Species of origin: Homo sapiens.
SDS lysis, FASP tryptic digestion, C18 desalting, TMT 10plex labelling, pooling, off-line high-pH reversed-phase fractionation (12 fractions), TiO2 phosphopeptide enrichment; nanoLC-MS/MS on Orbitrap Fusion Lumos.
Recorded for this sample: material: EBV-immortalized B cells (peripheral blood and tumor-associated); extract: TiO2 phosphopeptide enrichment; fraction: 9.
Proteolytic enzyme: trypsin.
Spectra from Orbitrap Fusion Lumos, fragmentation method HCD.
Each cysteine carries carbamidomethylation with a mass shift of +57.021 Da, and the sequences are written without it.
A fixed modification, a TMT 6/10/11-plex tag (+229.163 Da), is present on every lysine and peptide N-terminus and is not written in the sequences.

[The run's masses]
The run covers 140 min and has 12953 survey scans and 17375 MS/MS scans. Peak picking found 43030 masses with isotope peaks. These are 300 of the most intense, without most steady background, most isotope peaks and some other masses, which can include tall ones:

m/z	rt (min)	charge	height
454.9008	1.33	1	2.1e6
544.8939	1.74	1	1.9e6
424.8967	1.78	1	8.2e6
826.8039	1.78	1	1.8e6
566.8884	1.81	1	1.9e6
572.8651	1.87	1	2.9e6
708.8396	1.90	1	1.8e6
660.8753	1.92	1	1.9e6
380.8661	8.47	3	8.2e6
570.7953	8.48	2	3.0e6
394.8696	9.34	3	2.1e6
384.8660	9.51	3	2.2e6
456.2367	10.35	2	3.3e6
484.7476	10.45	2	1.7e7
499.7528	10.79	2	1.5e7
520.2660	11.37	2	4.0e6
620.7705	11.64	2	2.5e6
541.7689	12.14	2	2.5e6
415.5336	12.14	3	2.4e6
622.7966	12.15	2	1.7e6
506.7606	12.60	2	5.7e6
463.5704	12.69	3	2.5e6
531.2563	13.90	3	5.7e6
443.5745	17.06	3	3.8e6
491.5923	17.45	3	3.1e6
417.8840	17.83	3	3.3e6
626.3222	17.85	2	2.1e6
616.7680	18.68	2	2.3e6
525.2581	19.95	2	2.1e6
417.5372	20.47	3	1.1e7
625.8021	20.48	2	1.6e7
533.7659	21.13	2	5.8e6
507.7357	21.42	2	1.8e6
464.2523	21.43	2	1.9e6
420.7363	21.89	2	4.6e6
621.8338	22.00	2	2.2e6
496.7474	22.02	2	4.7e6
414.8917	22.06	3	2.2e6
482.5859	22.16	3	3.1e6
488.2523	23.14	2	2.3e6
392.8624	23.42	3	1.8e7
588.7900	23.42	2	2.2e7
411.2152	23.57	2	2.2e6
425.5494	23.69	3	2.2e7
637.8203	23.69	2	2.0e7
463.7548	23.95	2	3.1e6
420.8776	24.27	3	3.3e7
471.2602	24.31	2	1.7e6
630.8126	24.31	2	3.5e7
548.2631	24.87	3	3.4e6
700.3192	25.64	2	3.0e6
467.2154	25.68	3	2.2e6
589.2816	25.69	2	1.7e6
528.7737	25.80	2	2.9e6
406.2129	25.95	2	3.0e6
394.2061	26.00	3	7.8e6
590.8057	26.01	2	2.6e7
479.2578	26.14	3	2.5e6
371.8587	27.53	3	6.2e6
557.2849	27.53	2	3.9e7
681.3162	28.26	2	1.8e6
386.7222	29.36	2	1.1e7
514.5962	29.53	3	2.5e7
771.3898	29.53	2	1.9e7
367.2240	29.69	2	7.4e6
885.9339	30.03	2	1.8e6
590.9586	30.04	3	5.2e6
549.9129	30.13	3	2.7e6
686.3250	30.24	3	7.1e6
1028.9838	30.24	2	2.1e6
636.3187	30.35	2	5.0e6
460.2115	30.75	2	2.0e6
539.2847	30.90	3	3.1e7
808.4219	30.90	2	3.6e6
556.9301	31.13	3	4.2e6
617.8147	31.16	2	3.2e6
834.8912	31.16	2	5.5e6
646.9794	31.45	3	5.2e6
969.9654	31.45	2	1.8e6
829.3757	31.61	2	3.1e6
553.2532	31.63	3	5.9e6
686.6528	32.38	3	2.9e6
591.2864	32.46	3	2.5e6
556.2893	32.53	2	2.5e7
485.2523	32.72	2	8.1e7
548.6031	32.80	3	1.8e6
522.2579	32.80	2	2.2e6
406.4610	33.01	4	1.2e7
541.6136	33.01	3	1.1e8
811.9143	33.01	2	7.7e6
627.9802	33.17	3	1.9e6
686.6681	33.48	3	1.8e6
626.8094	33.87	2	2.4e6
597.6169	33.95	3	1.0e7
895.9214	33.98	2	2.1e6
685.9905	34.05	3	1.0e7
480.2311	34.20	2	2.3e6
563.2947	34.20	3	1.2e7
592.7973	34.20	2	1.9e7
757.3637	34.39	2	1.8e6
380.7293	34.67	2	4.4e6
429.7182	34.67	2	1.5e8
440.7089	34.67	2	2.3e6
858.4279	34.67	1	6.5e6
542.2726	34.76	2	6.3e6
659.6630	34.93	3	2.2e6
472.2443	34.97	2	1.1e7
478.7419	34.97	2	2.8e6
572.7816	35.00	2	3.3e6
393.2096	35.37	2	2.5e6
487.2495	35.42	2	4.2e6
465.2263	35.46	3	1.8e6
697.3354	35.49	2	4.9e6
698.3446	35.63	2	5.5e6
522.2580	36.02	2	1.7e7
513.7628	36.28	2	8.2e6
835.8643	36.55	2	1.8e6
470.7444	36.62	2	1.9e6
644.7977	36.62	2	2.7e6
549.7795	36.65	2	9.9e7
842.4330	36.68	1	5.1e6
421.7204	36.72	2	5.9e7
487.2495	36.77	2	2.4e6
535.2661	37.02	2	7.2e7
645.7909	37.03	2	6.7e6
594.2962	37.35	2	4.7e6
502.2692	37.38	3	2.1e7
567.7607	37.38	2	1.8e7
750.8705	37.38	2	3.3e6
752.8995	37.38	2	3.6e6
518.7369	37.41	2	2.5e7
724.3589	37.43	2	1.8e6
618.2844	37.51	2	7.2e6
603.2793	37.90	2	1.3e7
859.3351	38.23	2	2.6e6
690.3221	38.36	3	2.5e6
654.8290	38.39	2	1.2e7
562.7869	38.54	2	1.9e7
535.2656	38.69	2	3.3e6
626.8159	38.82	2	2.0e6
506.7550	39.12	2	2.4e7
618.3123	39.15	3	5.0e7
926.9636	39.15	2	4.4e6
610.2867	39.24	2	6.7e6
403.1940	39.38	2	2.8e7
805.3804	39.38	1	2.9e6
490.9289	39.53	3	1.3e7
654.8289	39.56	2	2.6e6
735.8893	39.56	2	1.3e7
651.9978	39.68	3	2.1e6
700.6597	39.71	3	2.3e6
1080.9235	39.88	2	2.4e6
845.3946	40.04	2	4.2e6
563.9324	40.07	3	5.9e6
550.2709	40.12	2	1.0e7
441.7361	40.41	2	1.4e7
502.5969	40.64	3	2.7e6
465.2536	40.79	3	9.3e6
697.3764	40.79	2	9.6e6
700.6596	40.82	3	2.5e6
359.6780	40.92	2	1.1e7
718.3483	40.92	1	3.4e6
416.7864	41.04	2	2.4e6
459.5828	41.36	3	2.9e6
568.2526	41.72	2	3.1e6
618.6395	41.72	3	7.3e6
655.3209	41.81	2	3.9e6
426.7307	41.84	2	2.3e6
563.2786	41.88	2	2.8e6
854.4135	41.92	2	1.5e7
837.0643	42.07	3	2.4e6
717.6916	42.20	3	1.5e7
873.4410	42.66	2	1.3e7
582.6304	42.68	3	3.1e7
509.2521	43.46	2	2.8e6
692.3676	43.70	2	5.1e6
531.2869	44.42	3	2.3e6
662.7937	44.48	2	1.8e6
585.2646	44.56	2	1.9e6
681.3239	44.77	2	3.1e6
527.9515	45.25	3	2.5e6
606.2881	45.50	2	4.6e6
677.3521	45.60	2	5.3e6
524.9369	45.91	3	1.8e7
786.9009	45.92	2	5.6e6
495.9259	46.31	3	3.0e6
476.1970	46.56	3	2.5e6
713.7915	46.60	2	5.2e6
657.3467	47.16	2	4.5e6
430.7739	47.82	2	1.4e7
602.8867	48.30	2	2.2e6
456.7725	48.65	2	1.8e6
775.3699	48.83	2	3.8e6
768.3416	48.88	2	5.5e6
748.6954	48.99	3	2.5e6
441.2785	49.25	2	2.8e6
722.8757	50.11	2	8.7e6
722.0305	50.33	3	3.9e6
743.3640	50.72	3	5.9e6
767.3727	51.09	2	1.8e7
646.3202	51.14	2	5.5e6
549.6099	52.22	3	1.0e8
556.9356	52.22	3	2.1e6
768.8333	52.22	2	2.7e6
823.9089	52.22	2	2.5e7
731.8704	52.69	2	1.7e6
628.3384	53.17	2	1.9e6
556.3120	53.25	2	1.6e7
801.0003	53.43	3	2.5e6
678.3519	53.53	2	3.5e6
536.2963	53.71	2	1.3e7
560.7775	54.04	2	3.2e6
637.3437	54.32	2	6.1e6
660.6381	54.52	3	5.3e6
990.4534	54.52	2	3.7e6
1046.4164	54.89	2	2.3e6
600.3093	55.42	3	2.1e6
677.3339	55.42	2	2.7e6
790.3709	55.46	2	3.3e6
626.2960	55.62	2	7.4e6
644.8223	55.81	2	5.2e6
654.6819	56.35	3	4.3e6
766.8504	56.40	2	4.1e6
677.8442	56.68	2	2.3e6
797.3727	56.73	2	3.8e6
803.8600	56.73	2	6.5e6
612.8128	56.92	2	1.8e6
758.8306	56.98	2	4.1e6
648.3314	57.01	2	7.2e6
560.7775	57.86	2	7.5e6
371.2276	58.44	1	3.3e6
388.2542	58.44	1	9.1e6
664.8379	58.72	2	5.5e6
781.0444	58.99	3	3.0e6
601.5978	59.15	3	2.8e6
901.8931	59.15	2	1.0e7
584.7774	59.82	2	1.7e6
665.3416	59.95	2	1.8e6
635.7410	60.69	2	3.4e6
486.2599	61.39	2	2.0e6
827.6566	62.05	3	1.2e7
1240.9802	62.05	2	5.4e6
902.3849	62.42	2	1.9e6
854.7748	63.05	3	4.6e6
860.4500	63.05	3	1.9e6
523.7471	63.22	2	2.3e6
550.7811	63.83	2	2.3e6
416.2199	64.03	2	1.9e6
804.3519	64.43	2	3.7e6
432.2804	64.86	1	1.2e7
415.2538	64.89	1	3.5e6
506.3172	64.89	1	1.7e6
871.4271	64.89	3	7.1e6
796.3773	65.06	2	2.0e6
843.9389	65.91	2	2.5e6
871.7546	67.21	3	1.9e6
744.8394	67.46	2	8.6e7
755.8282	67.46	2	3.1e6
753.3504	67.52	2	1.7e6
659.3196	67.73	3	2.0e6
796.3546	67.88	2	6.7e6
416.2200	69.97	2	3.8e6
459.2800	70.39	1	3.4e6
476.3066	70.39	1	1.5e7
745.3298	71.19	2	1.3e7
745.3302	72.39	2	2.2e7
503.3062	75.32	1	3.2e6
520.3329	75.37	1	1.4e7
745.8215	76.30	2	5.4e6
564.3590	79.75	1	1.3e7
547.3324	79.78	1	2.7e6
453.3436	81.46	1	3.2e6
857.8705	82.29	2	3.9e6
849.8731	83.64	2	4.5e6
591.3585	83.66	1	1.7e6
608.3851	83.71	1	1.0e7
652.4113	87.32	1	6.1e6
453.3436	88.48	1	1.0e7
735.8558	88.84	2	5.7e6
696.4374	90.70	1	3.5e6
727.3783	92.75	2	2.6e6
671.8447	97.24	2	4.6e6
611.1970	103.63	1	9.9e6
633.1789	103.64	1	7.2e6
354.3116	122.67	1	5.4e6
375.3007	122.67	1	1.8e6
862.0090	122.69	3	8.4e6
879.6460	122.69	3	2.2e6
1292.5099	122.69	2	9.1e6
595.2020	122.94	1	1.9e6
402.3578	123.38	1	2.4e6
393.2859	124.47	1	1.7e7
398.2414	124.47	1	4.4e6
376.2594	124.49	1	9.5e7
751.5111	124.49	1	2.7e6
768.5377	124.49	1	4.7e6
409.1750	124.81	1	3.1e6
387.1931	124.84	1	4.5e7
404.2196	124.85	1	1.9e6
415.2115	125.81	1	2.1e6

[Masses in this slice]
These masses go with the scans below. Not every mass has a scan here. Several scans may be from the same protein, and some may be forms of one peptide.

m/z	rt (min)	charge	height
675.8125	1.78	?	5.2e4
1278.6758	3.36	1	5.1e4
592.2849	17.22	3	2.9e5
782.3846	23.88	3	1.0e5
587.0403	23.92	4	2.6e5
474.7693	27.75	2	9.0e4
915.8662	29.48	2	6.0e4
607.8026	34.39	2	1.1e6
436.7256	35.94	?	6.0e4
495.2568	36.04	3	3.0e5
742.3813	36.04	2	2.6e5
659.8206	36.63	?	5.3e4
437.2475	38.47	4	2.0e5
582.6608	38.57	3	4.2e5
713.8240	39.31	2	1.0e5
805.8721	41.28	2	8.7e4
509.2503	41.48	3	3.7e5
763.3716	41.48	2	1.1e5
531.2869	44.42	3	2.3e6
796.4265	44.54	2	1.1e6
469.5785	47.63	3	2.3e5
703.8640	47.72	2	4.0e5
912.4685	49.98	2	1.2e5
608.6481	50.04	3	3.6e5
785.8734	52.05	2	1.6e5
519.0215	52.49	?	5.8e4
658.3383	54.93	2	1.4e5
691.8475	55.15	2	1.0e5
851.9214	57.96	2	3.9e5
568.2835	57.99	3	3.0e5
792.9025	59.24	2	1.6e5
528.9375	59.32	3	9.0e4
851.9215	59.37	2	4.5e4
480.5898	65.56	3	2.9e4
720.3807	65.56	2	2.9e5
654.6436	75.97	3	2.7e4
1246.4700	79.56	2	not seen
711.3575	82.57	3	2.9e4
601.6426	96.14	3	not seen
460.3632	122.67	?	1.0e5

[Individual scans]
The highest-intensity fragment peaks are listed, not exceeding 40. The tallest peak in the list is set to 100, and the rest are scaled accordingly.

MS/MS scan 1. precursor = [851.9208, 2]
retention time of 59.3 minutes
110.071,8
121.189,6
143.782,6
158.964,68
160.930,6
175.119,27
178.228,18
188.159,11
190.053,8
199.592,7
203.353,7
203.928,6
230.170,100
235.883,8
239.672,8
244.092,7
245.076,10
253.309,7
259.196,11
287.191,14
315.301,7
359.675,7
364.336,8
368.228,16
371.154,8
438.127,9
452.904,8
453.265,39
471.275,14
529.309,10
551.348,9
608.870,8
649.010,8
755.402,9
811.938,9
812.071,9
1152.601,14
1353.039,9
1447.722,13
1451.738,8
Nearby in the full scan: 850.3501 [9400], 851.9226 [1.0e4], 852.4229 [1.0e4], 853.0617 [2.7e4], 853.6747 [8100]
Ions assigned: y1 = 175.119, y5 = 529.309, y7 = 755.402, y12 = 1152.601, b1 = 287.191, y3-NH3 = 368.228, b3-H3PO4 = 453.265, a1 = 259.196, internal-SPEG = 371.154, intact tag = 230.170
Assignment: GPS(ph)PAAASPEGSPLR
Confidence in the match: 0.75
Competing matches: GPSPAAAS(ph)PEGSPLR - 0.15
The fragments leave the site open.

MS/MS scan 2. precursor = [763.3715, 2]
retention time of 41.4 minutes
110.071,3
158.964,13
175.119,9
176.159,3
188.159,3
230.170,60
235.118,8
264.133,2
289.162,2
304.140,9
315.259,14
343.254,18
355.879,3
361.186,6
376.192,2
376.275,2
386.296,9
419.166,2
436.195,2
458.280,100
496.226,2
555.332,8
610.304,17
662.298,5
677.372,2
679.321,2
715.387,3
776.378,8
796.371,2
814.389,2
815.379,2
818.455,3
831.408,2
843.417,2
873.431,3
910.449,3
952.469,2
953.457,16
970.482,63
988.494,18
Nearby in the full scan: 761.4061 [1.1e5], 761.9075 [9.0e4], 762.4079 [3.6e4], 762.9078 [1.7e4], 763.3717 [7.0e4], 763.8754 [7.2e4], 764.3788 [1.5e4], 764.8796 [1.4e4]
Ions assigned: y1 = 175.119, y2 = 289.162, y3 = 376.192, y5 = 610.304, b1 = 343.254, b2 = 458.280, b3 = 555.332, y4-NH3 = 496.226, y6-H3PO4 = 679.321, y7-H3PO4 = 776.378, y8-H3PO4 = 873.431, y9-H3PO4 = 970.482, b6-H3PO4 = 818.455, a1 = 315.259, internal-PH = 235.118, internal-PHSN = 436.195, imm. H = 110.071, intact tag = 230.170
Assignment: LDPPPS(ph)PHSNR
Confidence in the match: 0.99

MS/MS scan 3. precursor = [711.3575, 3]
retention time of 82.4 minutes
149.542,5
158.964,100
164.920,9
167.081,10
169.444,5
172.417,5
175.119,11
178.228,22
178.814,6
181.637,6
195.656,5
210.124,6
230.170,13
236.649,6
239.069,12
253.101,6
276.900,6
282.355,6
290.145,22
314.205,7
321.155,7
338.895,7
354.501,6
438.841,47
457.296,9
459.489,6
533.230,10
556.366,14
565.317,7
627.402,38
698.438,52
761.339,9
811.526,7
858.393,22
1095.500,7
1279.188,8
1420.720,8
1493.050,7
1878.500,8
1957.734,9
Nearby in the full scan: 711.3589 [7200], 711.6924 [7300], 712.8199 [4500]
Ions assigned: y1 = 175.119, y2 = 290.145, y4 = 533.230, y6 = 761.339, y7 = 858.393, b2 = 457.296, b3 = 556.366, b4 = 627.402, b5 = 698.438, b6 = 811.526, y10-H3PO4 = 1095.500, intact tag = 230.170
Assignment: VQVAALQAS(ph)PPLDQDDR
Confidence in the match: 0.99

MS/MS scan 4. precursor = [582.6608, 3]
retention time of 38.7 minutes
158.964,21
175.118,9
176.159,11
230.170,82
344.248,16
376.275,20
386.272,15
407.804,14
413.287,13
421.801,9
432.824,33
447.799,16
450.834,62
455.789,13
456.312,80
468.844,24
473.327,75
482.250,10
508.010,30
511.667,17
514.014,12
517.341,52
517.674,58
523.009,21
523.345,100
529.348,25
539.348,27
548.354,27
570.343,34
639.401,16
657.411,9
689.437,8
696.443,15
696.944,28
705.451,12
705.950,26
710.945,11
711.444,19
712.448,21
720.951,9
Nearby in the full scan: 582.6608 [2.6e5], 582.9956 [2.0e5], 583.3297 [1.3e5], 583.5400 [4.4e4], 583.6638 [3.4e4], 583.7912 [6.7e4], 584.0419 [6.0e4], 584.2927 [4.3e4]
Ions assigned: y1 = 376.275, y2 = 473.327, b1 = 386.272, b3++ = 421.801, y4-H3PO4 = 639.401, b3-NH3++ = 413.287, b4-H3PO4++ = 456.312, intact tag = 230.170
Assignment: RVKS(ph)PS(ph)PK
Confidence in the match: 0.99

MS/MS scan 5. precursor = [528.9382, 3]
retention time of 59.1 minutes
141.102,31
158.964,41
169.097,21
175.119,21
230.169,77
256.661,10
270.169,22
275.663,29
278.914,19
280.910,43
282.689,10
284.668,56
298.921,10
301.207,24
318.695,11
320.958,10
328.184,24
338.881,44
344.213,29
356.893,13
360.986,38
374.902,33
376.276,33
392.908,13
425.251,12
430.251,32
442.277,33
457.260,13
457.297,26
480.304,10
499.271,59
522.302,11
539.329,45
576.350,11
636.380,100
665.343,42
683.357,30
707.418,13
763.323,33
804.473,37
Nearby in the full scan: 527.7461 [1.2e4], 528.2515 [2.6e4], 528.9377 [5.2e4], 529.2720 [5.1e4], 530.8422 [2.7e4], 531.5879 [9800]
Ions assigned: y1 = 175.119, y4 = 442.277, y5 = 539.329, y5++ = 270.169, y6 = 636.380, y6++ = 318.695, y7 = 707.418, y8 = 804.473, b1 = 301.207, b2 = 430.251, y4-NH3 = 425.251, y5-NH3 = 522.302, b3-H3PO4 = 499.271, b5-H3PO4 = 683.357, b5-H2O = 763.323, internal-PA-CO = 141.102, internal-PA = 169.097, intact tag = 230.169
Assignment: AES(ph)PSPAPPPGLR
Confidence in the match: 0.98

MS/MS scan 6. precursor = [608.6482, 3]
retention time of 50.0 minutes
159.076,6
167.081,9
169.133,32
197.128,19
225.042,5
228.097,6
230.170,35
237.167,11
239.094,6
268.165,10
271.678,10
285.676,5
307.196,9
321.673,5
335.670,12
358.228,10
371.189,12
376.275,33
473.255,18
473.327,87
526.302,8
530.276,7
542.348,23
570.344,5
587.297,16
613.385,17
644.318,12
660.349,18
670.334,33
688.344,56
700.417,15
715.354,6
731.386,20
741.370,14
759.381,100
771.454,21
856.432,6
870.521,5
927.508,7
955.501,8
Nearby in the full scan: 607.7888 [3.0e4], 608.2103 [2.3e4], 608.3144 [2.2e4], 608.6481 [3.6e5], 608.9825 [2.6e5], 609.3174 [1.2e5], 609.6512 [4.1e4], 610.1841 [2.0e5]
Ions assigned: y1 = 376.275, y2 = 473.327, y2++ = 237.167, b1 = 358.228, b2 = 473.255, b3 = 530.276, b4 = 587.297, b5 = 688.344, b6 = 759.381, b7 = 856.432, b8 = 955.501, y3-H3PO4 = 542.348, y3-H3PO4++ = 271.678, y4-H3PO4 = 613.385, y4-H3PO4++ = 307.196, y5-H3PO4 = 700.417, y6-H3PO4 = 771.454, y7-H3PO4 = 870.521, b5-H2O = 670.334, b6-H2O = 741.370, a5 = 660.349, a6 = 731.386, a8 = 927.508, internal-GT = 159.076, internal-PV-CO = 169.133, internal-PV = 197.128, internal-APV = 268.165, intact tag = 230.170
Assignment: QDGGTAPVASAS(ph)PK
Confidence in the match: 0.99

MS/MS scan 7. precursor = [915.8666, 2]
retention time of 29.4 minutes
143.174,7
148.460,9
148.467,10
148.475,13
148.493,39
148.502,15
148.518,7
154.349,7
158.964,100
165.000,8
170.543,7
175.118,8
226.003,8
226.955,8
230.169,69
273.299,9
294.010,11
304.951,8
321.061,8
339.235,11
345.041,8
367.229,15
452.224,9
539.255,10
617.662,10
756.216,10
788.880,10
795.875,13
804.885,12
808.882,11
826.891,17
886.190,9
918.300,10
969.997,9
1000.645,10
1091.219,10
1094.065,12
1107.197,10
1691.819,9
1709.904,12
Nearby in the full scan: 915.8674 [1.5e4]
Ions assigned: y1 = 175.118, y4 = 452.224, y5 = 539.255, b1 = 367.229, a1 = 339.235, intact tag = 230.169
Assignment: HNS(ph)TTSS(ph)TSSGGYR
Confidence in the match: 0.10
Competing matches: HNS(ph)TTS(ph)STSSGGYR - 0.05; HNS(ph)TTSSTS(ph)SGGYR - 0.05; HNS(ph)T(ph)TSSTSSGGYR - 0.05
The fragments leave the site open.

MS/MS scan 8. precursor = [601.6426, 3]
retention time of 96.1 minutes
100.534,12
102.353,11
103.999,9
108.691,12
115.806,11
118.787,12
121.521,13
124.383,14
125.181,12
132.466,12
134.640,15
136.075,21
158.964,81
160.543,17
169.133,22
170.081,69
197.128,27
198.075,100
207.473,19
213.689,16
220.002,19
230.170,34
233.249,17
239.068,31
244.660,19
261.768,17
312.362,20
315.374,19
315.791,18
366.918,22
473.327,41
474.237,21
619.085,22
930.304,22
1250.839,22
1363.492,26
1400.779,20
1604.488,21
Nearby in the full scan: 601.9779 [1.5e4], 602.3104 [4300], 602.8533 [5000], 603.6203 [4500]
Ions assigned: none
Assignment: no peptide assigned

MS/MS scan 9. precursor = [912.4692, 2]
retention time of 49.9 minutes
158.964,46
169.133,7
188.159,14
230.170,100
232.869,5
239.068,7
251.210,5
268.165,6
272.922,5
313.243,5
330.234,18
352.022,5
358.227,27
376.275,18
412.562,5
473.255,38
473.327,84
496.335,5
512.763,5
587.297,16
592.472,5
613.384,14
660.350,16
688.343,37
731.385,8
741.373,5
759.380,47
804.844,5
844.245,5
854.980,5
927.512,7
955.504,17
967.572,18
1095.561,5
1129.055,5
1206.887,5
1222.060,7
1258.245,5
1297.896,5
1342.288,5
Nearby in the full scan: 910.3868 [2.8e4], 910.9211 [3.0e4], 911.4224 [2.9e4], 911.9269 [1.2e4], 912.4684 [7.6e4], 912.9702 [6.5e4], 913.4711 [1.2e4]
Same neutral mass as scan 6, at another charge and at about the same time. The peaks in common include that scan's b1, b2, b4, b5, b6, b8, y1 and y2.
Ions assigned: y1 = 376.275, y2 = 473.327, b1 = 358.227, b2 = 473.255, b4 = 587.297, b5 = 688.343, b6 = 759.380, b8 = 955.504, y4-H3PO4 = 613.384, y8-H3PO4 = 967.572, b6-H2O = 741.373, b10-H2O = 1095.561, a1 = 330.234, a5 = 660.350, a6 = 731.385, a8 = 927.512, internal-APV = 268.165, intact tag = 230.170
Assignment: QDGGTAPVASAS(ph)PK
Confidence in the match: 0.95
Competing matches: QDGGTAPVAS(ph)ASPK - 0.05
The fragments leave the site open.

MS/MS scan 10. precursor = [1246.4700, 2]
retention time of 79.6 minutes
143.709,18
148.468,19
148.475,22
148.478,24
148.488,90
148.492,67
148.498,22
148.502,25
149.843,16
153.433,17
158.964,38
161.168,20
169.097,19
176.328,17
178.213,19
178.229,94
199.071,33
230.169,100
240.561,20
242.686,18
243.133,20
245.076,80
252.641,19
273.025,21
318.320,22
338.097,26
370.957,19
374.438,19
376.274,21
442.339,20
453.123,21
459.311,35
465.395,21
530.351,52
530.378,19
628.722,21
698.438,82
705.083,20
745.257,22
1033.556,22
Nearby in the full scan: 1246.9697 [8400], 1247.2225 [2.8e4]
Ions assigned: none
Assignment: unknown

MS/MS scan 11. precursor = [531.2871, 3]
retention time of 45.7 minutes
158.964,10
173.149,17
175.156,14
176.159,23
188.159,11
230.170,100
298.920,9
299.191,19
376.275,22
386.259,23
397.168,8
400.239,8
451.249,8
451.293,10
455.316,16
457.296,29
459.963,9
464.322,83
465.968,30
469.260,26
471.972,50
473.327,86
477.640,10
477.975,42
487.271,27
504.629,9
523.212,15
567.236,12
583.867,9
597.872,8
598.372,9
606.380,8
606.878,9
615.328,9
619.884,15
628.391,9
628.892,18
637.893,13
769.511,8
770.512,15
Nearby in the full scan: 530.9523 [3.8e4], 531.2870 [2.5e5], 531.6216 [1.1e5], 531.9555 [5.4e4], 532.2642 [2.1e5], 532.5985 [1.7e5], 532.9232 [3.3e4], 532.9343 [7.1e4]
Ions assigned: y1 = 376.275, y2 = 473.327, y4++ = 464.322, b1 = 397.168, y2-H2O = 455.316, b2-H3PO4 = 400.239, b3-H3PO4 = 567.236, intact tag = 230.170
Assignment: S(ph)TS(ph)PKPK
Confidence in the match: 0.98

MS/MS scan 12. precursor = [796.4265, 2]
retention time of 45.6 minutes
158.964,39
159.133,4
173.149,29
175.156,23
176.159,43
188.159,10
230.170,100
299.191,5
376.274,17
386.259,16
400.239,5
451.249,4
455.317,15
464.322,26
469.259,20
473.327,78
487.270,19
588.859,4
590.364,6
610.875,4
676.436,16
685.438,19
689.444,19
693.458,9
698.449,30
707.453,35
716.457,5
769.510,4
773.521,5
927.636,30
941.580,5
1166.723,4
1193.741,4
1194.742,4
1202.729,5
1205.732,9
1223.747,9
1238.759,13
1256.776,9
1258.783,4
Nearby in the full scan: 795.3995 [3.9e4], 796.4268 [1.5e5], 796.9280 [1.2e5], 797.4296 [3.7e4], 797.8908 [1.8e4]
Same neutral mass as scan 11, at another charge and at about the same time. The peaks in common include scan 11's y1, y2 and y4++.
Ions assigned: y1 = 376.274, y2 = 473.327, y4 = 927.636, y4++ = 464.322, y2-H2O = 455.317, b2-H3PO4 = 400.239, intact tag = 230.170
Assignment: S(ph)TS(ph)PKPK
Confidence in the match: 0.80
Competing matches: ST(ph)S(ph)PKPK - 0.15
The fragments leave the site open.

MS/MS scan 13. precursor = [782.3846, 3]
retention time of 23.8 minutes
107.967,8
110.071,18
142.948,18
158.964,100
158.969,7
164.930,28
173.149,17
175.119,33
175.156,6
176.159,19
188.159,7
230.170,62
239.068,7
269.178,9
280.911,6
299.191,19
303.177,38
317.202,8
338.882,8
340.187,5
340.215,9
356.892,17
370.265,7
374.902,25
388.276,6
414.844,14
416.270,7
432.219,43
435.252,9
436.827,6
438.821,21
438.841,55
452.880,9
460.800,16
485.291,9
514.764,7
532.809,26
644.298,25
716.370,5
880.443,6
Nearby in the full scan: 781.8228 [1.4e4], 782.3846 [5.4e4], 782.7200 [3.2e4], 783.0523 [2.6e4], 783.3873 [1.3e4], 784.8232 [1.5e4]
Ions assigned: y1 = 175.119, y2 = 303.177, y3 = 432.219, y5 = 644.298, b1 = 317.202, b2 = 416.270, b3-H3PO4 = 485.291, b5-H3PO4++ = 340.187, b7-H3PO4 = 880.443, a2 = 388.276, imm. H = 110.071, intact tag = 230.170
Assignment: SVS(ph)HGSNHTQKPDEQR
Confidence in the match: 0.90

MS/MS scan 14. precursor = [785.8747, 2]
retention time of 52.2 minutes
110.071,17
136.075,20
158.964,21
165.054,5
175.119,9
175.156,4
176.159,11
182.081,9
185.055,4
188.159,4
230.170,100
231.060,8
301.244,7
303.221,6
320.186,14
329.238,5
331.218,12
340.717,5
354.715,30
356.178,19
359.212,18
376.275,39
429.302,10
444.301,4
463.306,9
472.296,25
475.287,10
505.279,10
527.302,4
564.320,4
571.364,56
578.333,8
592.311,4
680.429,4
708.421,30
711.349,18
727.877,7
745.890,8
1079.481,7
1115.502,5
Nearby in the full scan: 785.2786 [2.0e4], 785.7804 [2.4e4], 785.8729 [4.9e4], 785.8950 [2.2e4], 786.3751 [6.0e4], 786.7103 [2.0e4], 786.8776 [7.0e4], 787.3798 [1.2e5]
Ions assigned: y1 = 376.275, y3 = 578.333, b1 = 331.218, b3 = 505.279, b4 = 592.311, a1 = 303.221, a4 = 564.320, intact tag = 230.170
Assignment: TSSSS(ph)SFSDK
Confidence in the match: 0.55
Competing matches: TSSSSS(ph)FSDK - 0.25; TSSS(ph)SSFSDK - 0.10
The fragments leave the site open.

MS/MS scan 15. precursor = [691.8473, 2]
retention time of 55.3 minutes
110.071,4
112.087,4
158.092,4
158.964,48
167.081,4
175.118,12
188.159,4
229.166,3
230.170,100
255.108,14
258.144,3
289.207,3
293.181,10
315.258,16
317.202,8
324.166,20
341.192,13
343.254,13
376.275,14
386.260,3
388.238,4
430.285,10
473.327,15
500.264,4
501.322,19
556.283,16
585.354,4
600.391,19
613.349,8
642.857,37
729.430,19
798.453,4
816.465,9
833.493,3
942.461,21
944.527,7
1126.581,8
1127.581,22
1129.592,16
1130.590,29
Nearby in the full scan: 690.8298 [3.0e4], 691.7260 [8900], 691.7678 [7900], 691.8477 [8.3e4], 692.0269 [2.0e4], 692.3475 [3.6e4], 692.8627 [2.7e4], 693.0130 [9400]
Ions assigned: y1 = 175.118, b1 = 343.254, b2 = 430.285, b3 = 501.322, b4 = 600.391, b5 = 729.430, b6 = 816.465, b7 = 944.527, y1-NH3 = 158.092, y3-H3PO4 = 341.192, y5-H3PO4 = 556.283, y9-H3PO4 = 942.461, b6-H2O = 798.453, a1 = 315.258, a3 = 473.327, prec-H3PO4++ = 642.857, internal-SAV = 258.144, imm. R-NH3 = 112.087, intact tag = 230.170
Assignment: ISAVESQPS(ph)R
Confidence in the match: 0.99

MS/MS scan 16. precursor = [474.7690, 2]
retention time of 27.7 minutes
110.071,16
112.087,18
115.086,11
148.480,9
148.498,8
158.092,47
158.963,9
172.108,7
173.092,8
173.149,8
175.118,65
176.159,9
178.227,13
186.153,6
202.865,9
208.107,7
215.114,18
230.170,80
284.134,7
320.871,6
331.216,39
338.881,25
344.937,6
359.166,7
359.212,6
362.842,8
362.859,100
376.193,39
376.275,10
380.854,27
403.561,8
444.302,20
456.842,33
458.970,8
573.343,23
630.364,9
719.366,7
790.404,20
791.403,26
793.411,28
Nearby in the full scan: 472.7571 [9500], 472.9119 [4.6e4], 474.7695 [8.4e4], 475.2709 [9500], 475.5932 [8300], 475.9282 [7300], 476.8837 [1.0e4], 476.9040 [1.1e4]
Ions assigned: y1 = 175.118, y4 = 376.193, b1 = 331.216, b2 = 444.302, b3 = 573.343, b4 = 630.364, y1-NH3 = 158.092, y2-NH3 = 215.114, y4-NH3 = 359.166, imm. R-NH3 = 112.087, intact tag = 230.170
Assignment: TIEGSGR
Confidence in the match: 0.95

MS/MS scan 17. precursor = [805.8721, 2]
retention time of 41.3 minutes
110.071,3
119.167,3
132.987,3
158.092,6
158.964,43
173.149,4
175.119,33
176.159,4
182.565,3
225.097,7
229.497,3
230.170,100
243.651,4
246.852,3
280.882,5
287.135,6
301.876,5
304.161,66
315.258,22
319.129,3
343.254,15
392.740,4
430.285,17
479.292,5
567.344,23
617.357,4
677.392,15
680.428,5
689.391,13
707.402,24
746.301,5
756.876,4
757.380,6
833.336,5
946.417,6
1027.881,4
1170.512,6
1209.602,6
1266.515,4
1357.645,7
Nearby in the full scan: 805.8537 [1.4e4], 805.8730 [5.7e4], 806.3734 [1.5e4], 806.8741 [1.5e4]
Ions assigned: y1 = 175.119, y2 = 304.161, b1 = 343.254, b2 = 430.285, b3 = 567.344, b4 = 680.428, y1-NH3 = 158.092, y2-NH3 = 287.135, y8-H3PO4 = 746.301, y9-H3PO4 = 833.336, y10-H3PO4 = 946.417, y12-H3PO4 = 1170.512, b11-H3PO4 = 1209.602, a1 = 315.258, prec-H3PO4++ = 756.876, internal-SH = 225.097, imm. H = 110.071, intact tag = 230.170, prec-H3PO4++ M+1 = 757.380
Assignment: ISHLSGS(ph)GSGDER
Confidence in the match: 0.45
Competing matches: ISHLSGSGS(ph)GDER - 0.45; ISHLS(ph)GSGSGDER - 0.05
The fragments leave the site open.

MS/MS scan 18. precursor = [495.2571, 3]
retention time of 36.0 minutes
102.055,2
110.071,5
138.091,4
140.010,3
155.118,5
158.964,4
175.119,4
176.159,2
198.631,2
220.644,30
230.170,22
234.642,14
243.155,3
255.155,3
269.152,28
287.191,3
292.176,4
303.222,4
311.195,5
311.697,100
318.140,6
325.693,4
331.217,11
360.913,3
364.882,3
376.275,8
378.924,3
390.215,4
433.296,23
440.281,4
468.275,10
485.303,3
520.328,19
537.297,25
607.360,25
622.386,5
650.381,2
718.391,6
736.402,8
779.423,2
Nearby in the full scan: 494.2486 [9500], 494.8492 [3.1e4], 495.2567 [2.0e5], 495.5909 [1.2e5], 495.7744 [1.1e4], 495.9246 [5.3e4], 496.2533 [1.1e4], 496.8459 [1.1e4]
Ions assigned: y1 = 376.275, y2 = 433.296, y3 = 520.328, y4 = 607.360, y5 = 736.402, b1 = 331.217, b2 = 468.275, b2++ = 234.642, b3++ = 318.140, y5-H2O = 718.391, b3-H3PO4 = 537.297, b3-H3PO4++ = 269.152, b4-H3PO4 = 650.381, b4-H3PO4++ = 325.693, b5-H3PO4 = 779.423, b5-H3PO4++ = 390.215, a1 = 303.222, a2 = 440.281, imm. E = 102.055, imm. H = 110.071, intact tag = 230.170
Assignment: THS(ph)IESSGK
Confidence in the match: 0.99

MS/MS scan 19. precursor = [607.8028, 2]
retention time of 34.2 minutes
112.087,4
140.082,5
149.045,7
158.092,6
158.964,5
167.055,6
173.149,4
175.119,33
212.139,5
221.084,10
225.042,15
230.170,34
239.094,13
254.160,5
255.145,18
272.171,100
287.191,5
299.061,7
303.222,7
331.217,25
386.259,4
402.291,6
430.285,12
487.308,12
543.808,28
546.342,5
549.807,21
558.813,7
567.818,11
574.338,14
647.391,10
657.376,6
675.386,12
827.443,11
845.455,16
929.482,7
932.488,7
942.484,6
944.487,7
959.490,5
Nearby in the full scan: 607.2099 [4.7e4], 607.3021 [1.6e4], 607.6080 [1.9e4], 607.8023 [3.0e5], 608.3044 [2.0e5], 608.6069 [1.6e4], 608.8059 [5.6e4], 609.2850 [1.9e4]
Ions assigned: y1 = 175.119, y2 = 272.171, b1 = 331.217, b2 = 430.285, b3 = 487.308, b4 = 574.338, b5 = 675.386, y1-NH3 = 158.092, y2-H2O = 254.160, y2-NH3 = 255.145, b5-H2O = 657.376, b7-H3PO4 = 845.455, a1 = 303.222, a2 = 402.291, a4 = 546.342, a5 = 647.391, prec-H3PO4++ = 558.813, imm. R-NH3 = 112.087, intact tag = 230.170
Assignment: TVGSTST(ph)PR
Confidence in the match: 0.90
Competing matches: TVGSTS(ph)TPR - 0.05
The fragments leave the site open.

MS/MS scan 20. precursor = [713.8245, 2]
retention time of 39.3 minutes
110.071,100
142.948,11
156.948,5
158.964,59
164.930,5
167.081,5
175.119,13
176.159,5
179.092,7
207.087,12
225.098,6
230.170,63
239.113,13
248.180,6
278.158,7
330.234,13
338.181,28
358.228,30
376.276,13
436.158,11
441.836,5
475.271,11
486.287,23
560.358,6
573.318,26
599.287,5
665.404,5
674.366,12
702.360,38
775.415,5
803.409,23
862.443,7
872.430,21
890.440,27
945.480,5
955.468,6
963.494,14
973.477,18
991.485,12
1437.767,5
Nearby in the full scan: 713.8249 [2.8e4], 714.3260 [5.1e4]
Ions assigned: y3 = 436.158, b1 = 358.228, b2 = 486.287, b3 = 573.318, b4 = 702.360, b5 = 803.409, b6 = 890.440, b7 = 991.485, y3-H3PO4 = 338.181, b6-H2O = 872.430, b7-H2O = 973.477, b9-H3PO4++ = 599.287, a1 = 330.234, a4 = 674.366, a5 = 775.415, a6 = 862.443, a7 = 963.494, internal-TH = 239.113, imm. H = 110.071, intact tag = 230.170
Assignment: QQSETSTHS(ph)I
Confidence in the match: 0.99

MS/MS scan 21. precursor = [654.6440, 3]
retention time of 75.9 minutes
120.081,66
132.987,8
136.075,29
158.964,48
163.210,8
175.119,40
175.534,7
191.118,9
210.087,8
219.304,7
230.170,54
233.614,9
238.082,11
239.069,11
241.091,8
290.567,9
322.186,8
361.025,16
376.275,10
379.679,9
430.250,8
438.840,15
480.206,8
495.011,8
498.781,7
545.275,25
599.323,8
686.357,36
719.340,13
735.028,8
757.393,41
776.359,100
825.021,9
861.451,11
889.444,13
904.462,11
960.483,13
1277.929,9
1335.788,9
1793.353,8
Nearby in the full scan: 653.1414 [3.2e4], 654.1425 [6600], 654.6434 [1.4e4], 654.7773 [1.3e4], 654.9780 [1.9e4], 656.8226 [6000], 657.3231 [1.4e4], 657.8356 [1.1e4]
Ions assigned: y1 = 175.119, b2 = 430.250, b3 = 545.275, b5 = 719.340, b6 = 776.359, b7 = 889.444, b8 = 960.483, y5-H3PO4 = 599.323, y6-H3PO4 = 686.357, y7-H3PO4 = 757.393, y8-H3PO4 = 904.462, a7 = 861.451, imm. F = 120.081, intact tag = 230.170
Assignment: EADSSGLAFASNS(ph)LQR
Confidence in the match: 0.95
Competing matches: EADSSGLAFAS(ph)NSLQR - 0.05
The fragments leave the site open.

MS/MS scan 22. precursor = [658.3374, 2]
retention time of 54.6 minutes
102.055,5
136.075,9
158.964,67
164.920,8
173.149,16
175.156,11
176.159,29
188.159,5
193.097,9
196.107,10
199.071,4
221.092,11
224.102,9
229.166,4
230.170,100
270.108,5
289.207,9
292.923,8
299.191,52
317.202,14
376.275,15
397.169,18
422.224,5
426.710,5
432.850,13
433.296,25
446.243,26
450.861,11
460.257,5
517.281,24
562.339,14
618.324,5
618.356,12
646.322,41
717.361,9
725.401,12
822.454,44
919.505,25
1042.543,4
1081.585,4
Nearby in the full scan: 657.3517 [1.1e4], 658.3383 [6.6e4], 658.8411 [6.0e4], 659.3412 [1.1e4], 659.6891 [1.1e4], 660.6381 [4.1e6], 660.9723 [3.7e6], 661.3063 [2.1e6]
Ions assigned: y1 = 376.275, y2 = 433.296, y3 = 562.339, y4 = 725.401, y5 = 822.454, y6 = 919.505, y6++ = 460.257, b1 = 397.169, imm. E = 102.055, imm. Y = 136.075, intact tag = 230.170
Assignment: S(ph)PPYEGK
Confidence in the match: 0.99

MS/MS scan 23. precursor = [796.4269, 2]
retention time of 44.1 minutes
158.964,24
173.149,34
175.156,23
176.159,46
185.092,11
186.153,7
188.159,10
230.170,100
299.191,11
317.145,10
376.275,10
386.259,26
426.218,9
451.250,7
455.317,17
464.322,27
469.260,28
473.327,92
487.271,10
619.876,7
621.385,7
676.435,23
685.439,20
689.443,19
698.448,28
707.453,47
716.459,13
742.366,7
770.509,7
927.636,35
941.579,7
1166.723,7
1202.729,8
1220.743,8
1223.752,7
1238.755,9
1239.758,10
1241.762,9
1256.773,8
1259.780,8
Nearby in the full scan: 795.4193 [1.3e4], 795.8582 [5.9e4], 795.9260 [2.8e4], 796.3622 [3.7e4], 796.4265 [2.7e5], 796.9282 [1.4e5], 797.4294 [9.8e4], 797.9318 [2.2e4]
The same neutral mass as scan 11, at another charge, but 2 min earlier. Recurring here: scan 11's y1, y2 and y4++.
Ions assigned: y1 = 376.275, y2 = 473.327, y4 = 927.636, y4++ = 464.322, y2-H2O = 455.317, intact tag = 230.170
Assignment: S(ph)TS(ph)PKPK
Confidence in the match: 0.85
Competing matches: ST(ph)S(ph)PKPK - 0.10; S(ph)T(ph)SPKPK - 0.05
The fragments leave the site open.

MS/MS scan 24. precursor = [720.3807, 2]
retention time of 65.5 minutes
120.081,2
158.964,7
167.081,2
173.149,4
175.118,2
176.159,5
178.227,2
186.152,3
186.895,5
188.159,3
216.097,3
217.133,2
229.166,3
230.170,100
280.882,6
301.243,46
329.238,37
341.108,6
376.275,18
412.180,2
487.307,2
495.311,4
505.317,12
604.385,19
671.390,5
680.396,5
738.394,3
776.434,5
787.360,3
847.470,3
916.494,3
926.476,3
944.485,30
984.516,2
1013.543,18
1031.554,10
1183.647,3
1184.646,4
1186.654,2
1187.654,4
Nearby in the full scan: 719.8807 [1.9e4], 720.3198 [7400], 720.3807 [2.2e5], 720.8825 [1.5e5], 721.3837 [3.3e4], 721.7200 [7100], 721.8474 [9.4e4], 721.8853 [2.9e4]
Ions assigned: y1 = 376.275, y2 = 505.317, y3 = 604.385, y5 = 776.434, y6 = 847.470, b1 = 329.238, y2-H2O = 487.307, y7-H3PO4 = 916.494, y8-H3PO4 = 1013.543, b3-H3PO4 = 495.311, b6-H3PO4 = 738.394, a1 = 301.243, prec-H3PO4++ = 671.390, intact tag = 230.170
Assignment: VPS(ph)AGDVEK
Confidence in the match: 0.99

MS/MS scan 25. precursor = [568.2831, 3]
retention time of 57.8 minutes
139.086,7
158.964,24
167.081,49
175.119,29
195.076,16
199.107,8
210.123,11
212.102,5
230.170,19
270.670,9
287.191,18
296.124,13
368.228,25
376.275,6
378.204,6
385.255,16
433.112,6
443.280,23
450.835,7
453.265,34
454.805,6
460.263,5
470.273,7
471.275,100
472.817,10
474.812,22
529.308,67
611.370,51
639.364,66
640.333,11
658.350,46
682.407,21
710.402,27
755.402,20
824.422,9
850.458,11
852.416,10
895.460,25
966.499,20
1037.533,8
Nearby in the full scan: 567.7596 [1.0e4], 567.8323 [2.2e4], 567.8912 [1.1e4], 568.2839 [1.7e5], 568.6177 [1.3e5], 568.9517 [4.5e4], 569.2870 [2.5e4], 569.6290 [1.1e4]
Ions assigned: y1 = 175.119, y3 = 385.255, y5 = 529.308, y6 = 658.350, y7 = 755.402, y7++ = 378.204, b1 = 287.191, b3 = 471.275, b5 = 639.364, b6 = 710.402, y3-NH3 = 368.228, y8-H3PO4 = 824.422, y9-H3PO4 = 895.460, y10-H3PO4 = 966.499, y11-H3PO4 = 1037.533, b3-H2O = 453.265, b8-H3PO4 = 850.458, a3 = 443.280, a5 = 611.370, a6 = 682.407, intact tag = 230.170
Assignment: GPSPAAAS(ph)PEGSPLR
Confidence in the match: 0.99

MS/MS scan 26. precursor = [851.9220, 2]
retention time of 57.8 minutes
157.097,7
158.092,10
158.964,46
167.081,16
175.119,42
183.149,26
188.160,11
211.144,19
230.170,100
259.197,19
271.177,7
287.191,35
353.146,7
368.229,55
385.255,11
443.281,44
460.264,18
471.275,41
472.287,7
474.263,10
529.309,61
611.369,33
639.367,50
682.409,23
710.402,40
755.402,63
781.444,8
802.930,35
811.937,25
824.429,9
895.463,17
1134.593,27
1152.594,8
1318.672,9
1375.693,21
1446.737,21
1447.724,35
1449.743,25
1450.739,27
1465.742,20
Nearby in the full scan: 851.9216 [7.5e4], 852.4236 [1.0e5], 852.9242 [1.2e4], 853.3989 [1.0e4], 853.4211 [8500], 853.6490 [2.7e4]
The same neutral mass as scan 25, at another charge and at about the same time. Recurring here: scan 25's b1, b3, b5, b6, y1, y3, y5 and y7.
Ions assigned: y1 = 175.119, y3 = 385.255, y4 = 472.287, y5 = 529.309, y7 = 755.402, b1 = 287.191, b3 = 471.275, b5 = 639.367, b6 = 710.402, b7 = 781.444, y1-NH3 = 158.092, y2-NH3 = 271.177, y3-NH3 = 368.229, y8-H3PO4 = 824.429, y9-H3PO4 = 895.463, y12-H3PO4 = 1134.593, y14-H3PO4 = 1318.672, a1 = 259.197, a3 = 443.281, a5 = 611.369, a6 = 682.409, prec-H3PO4++ = 802.930, internal-PL-CO = 183.149, internal-PL = 211.144, intact tag = 230.170
Assignment: GPSPAAAS(ph)PEGSPLR
Confidence in the match: 0.99

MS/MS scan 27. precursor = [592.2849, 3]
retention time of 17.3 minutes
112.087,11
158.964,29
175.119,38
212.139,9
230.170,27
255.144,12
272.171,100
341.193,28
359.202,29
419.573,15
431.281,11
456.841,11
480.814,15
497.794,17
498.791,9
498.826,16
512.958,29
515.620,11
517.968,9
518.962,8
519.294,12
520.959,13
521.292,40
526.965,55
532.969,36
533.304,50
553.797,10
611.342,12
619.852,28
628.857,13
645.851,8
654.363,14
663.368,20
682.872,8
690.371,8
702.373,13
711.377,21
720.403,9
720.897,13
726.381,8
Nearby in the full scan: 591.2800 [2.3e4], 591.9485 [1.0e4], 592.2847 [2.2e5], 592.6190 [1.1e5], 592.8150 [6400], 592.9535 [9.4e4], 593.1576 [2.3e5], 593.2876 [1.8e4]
Ions assigned: y1 = 175.119, y2 = 272.171, y2-NH3 = 255.144, y3-H3PO4 = 341.193, y7-H3PO4++ = 519.294, b7-H3PO4++ = 619.852, imm. R-NH3 = 112.087, intact tag = 230.170
Assignment: S(ph)RSSHKDS(ph)PR
Confidence in the match: 0.60
Competing matches: SRS(ph)SHKDS(ph)PR - 0.15; SRSS(ph)HKDS(ph)PR - 0.10
The fragments leave the site open.

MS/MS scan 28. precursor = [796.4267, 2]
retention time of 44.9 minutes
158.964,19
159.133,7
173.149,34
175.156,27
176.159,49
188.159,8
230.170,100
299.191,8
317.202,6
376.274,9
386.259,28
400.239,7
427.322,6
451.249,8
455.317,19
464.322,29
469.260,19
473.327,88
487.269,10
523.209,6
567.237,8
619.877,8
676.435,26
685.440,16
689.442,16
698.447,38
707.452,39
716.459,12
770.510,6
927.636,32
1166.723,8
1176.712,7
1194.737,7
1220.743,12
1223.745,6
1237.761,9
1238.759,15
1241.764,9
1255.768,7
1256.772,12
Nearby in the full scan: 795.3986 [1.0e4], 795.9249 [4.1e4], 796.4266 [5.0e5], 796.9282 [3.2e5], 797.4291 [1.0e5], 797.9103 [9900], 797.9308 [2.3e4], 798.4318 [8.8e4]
The same precursor as scan 23. A modification may sit on another residue here, which would move the fragments between the two sites. Recurring here: scan 23's y1, y2, y4 and y4++.
Ions assigned: y1 = 376.274, y2 = 473.327, y4 = 927.636, y4++ = 464.322, b1 = 317.202, y2-H2O = 455.317, b2-H3PO4 = 400.239, b3-H3PO4 = 567.237, intact tag = 230.170
Assignment: ST(ph)S(ph)PKPK
Confidence in the match: 0.90
Competing matches: S(ph)TS(ph)PKPK - 0.10
The fragments leave the site open.

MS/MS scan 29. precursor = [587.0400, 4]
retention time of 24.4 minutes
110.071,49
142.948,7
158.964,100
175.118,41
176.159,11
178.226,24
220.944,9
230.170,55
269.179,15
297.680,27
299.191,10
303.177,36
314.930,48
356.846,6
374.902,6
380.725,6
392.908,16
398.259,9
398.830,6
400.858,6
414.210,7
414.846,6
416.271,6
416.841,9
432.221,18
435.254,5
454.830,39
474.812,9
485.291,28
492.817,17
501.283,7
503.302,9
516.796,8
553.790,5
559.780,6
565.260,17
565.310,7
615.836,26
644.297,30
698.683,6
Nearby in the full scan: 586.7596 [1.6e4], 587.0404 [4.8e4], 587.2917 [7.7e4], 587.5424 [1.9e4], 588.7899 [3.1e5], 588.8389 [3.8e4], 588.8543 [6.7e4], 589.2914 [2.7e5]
Same neutral mass as scan 13, in a different charge state. A modification may sit on another residue here, which would move the fragments between the two sites. The peaks in common include that scan's b2, y1, y2, y3 and y5.
Ions assigned: y1 = 175.118, y2 = 303.177, y3 = 432.221, y5 = 644.297, y6++ = 501.283, y7++ = 565.310, y8++ = 615.836, b2 = 416.271, b3 = 503.302, y3-H2O = 414.210, b2-H2O = 398.259, b3-H2O = 485.291, b9-H3PO4++ = 559.780, imm. H = 110.071, intact tag = 230.170
Assignment: SVSHGS(ph)NHTQKPDEQR
Confidence in the match: 0.50
Competing matches: S(ph)VSHGSNHTQKPDEQR - 0.30; SVS(ph)HGSNHTQKPDEQR - 0.15
The fragments leave the site open.

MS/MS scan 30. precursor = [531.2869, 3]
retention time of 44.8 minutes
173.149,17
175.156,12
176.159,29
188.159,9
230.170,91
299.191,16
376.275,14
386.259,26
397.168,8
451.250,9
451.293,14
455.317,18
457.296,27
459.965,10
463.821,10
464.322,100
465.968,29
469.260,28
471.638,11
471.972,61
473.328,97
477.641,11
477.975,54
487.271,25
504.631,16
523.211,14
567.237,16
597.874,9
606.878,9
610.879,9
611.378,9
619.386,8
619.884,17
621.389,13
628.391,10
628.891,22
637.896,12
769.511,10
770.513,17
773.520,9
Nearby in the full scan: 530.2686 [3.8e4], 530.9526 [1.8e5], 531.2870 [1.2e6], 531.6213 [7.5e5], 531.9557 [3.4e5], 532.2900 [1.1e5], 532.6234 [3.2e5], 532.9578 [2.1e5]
Same neutral mass as scan 28, in a different charge state and at about the same time. A modification may sit on another residue here, which would move the fragments between the two sites. Shared peaks include that scan's y1, y2 and y4++.
Ions assigned: y1 = 376.275, y2 = 473.328, y4++ = 464.322, b1 = 397.168, y2-H2O = 455.317, b3-H3PO4 = 567.237, intact tag = 230.170
Assignment: S(ph)TS(ph)PKPK
Confidence in the match: 0.80
Competing matches: S(ph)T(ph)SPKPK - 0.15
The fragments leave the site open.

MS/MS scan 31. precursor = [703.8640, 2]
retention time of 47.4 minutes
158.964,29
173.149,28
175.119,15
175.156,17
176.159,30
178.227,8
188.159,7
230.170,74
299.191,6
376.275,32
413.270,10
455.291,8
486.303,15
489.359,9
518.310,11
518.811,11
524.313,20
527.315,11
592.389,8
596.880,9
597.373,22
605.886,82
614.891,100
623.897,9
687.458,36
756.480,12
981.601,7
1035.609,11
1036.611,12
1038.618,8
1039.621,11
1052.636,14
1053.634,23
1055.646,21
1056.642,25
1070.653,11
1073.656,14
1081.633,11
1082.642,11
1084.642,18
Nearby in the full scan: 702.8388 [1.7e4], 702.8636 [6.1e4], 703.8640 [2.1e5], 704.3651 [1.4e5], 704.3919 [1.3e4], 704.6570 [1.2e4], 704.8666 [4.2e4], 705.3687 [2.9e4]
Ions assigned: y1 = 376.275, y2 = 489.359, y4 = 687.458, y5-H3PO4 = 756.480, b2-H3PO4 = 455.291, intact tag = 230.170
Assignment: S(ph)RS(ph)PTIK
Confidence in the match: 0.90

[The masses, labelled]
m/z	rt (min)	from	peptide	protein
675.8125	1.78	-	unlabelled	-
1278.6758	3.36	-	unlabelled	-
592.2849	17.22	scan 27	S(ph)RSSHKDS(ph)PR (site uncertain)	U2SURP
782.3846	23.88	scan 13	SVS(ph)HGSNHTQKPDEQR	PRRC2C
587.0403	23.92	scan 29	SVSHGS(ph)NHTQKPDEQR (site uncertain)	PRRC2C
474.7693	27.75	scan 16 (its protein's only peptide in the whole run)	TIEGSGR	HCLS1 (rests on one peptide)
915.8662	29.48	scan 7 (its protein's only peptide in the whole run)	HNS(ph)TTSS(ph)TSSGGYR (only a guess)	ABI1, if the peptide is right (rests on one peptide)
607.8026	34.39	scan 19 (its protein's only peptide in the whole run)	TVGSTST(ph)PR (site uncertain)	PKMYT1 (rests on one peptide)
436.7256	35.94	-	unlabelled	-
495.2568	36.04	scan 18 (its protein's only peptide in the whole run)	THS(ph)IESSGK	MAP2K4 (rests on one peptide)
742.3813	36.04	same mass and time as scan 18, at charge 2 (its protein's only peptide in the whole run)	THS(ph)IESSGK	MAP2K4 (rests on one peptide)
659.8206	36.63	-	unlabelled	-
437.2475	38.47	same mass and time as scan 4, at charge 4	RVKS(ph)PS(ph)PK	U2SURP
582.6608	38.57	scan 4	RVKS(ph)PS(ph)PK	U2SURP
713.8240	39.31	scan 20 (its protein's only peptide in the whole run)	QQSETSTHS(ph)I	RASA3 (rests on one peptide)
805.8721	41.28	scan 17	ISHLSGS(ph)GSGDER (site uncertain)	RBM15
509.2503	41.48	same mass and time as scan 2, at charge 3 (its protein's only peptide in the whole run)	LDPPPS(ph)PHSNR	AGAP3 (rests on one peptide)
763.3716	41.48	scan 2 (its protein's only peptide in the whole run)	LDPPPS(ph)PHSNR	AGAP3 (rests on one peptide)
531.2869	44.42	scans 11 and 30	S(ph)TS(ph)PKPK	MYCBP2
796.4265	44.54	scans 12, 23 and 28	ST(ph)S(ph)PKPK (site uncertain)	MYCBP2
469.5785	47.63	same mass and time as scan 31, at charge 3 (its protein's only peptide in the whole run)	S(ph)RS(ph)PTIK	PNISR (rests on one peptide)
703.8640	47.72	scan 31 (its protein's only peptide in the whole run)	S(ph)RS(ph)PTIK	PNISR (rests on one peptide)
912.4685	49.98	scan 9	QDGGTAPVASAS(ph)PK (site uncertain)	RBM15
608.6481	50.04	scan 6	QDGGTAPVASAS(ph)PK	RBM15
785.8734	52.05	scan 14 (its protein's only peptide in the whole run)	TSSSS(ph)SFSDK (site uncertain)	MLLT1 (rests on one peptide)
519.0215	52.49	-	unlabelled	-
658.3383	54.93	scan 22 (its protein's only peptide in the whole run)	S(ph)PPYEGK	AHDC1 (rests on one peptide)
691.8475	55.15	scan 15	ISAVESQPS(ph)R	PRRC2C
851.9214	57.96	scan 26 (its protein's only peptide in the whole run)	GPSPAAAS(ph)PEGSPLR	GMIP (rests on one peptide)
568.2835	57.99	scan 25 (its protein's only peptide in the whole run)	GPSPAAAS(ph)PEGSPLR	GMIP (rests on one peptide)
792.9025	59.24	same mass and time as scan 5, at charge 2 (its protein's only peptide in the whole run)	AES(ph)PSPAPPPGLR	SPINDOC (rests on one peptide)
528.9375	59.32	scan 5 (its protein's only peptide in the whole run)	AES(ph)PSPAPPPGLR	SPINDOC (rests on one peptide)
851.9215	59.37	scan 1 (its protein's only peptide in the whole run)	GPS(ph)PAAASPEGSPLR (site uncertain)	GMIP (rests on one peptide)
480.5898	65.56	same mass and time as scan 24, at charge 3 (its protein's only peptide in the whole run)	VPS(ph)AGDVEK	TOMM34 (rests on one peptide)
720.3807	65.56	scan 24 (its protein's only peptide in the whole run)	VPS(ph)AGDVEK	TOMM34 (rests on one peptide)
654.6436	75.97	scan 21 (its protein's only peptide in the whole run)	EADSSGLAFASNS(ph)LQR (site uncertain)	PARD6A (rests on one peptide)
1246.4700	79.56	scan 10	unlabelled	-
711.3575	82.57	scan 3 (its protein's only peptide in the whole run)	VQVAALQAS(ph)PPLDQDDR	TJP2 (rests on one peptide)
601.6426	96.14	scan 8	unlabelled	-
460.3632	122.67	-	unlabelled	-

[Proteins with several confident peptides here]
- Scans 4 and 27: 2 peptides of U2 snRNP-associated SURP motif-containing protein (U2SURP, O15042). These scans cover residues 943-950 and 967-976 of its 1029 residues.
- Scans 6, 9 and 17: 2 peptides of RNA-binding protein 15 (RBM15, Q96T37). These scans cover residues 204-216 and 770-783 of its 977 residues.
- Scans 13, 15 and 29: 2 peptides of Protein PRRC2C (PRRC2C, Q9Y520). These scans cover residues 912-921 and 924-939 of its 2896 residues.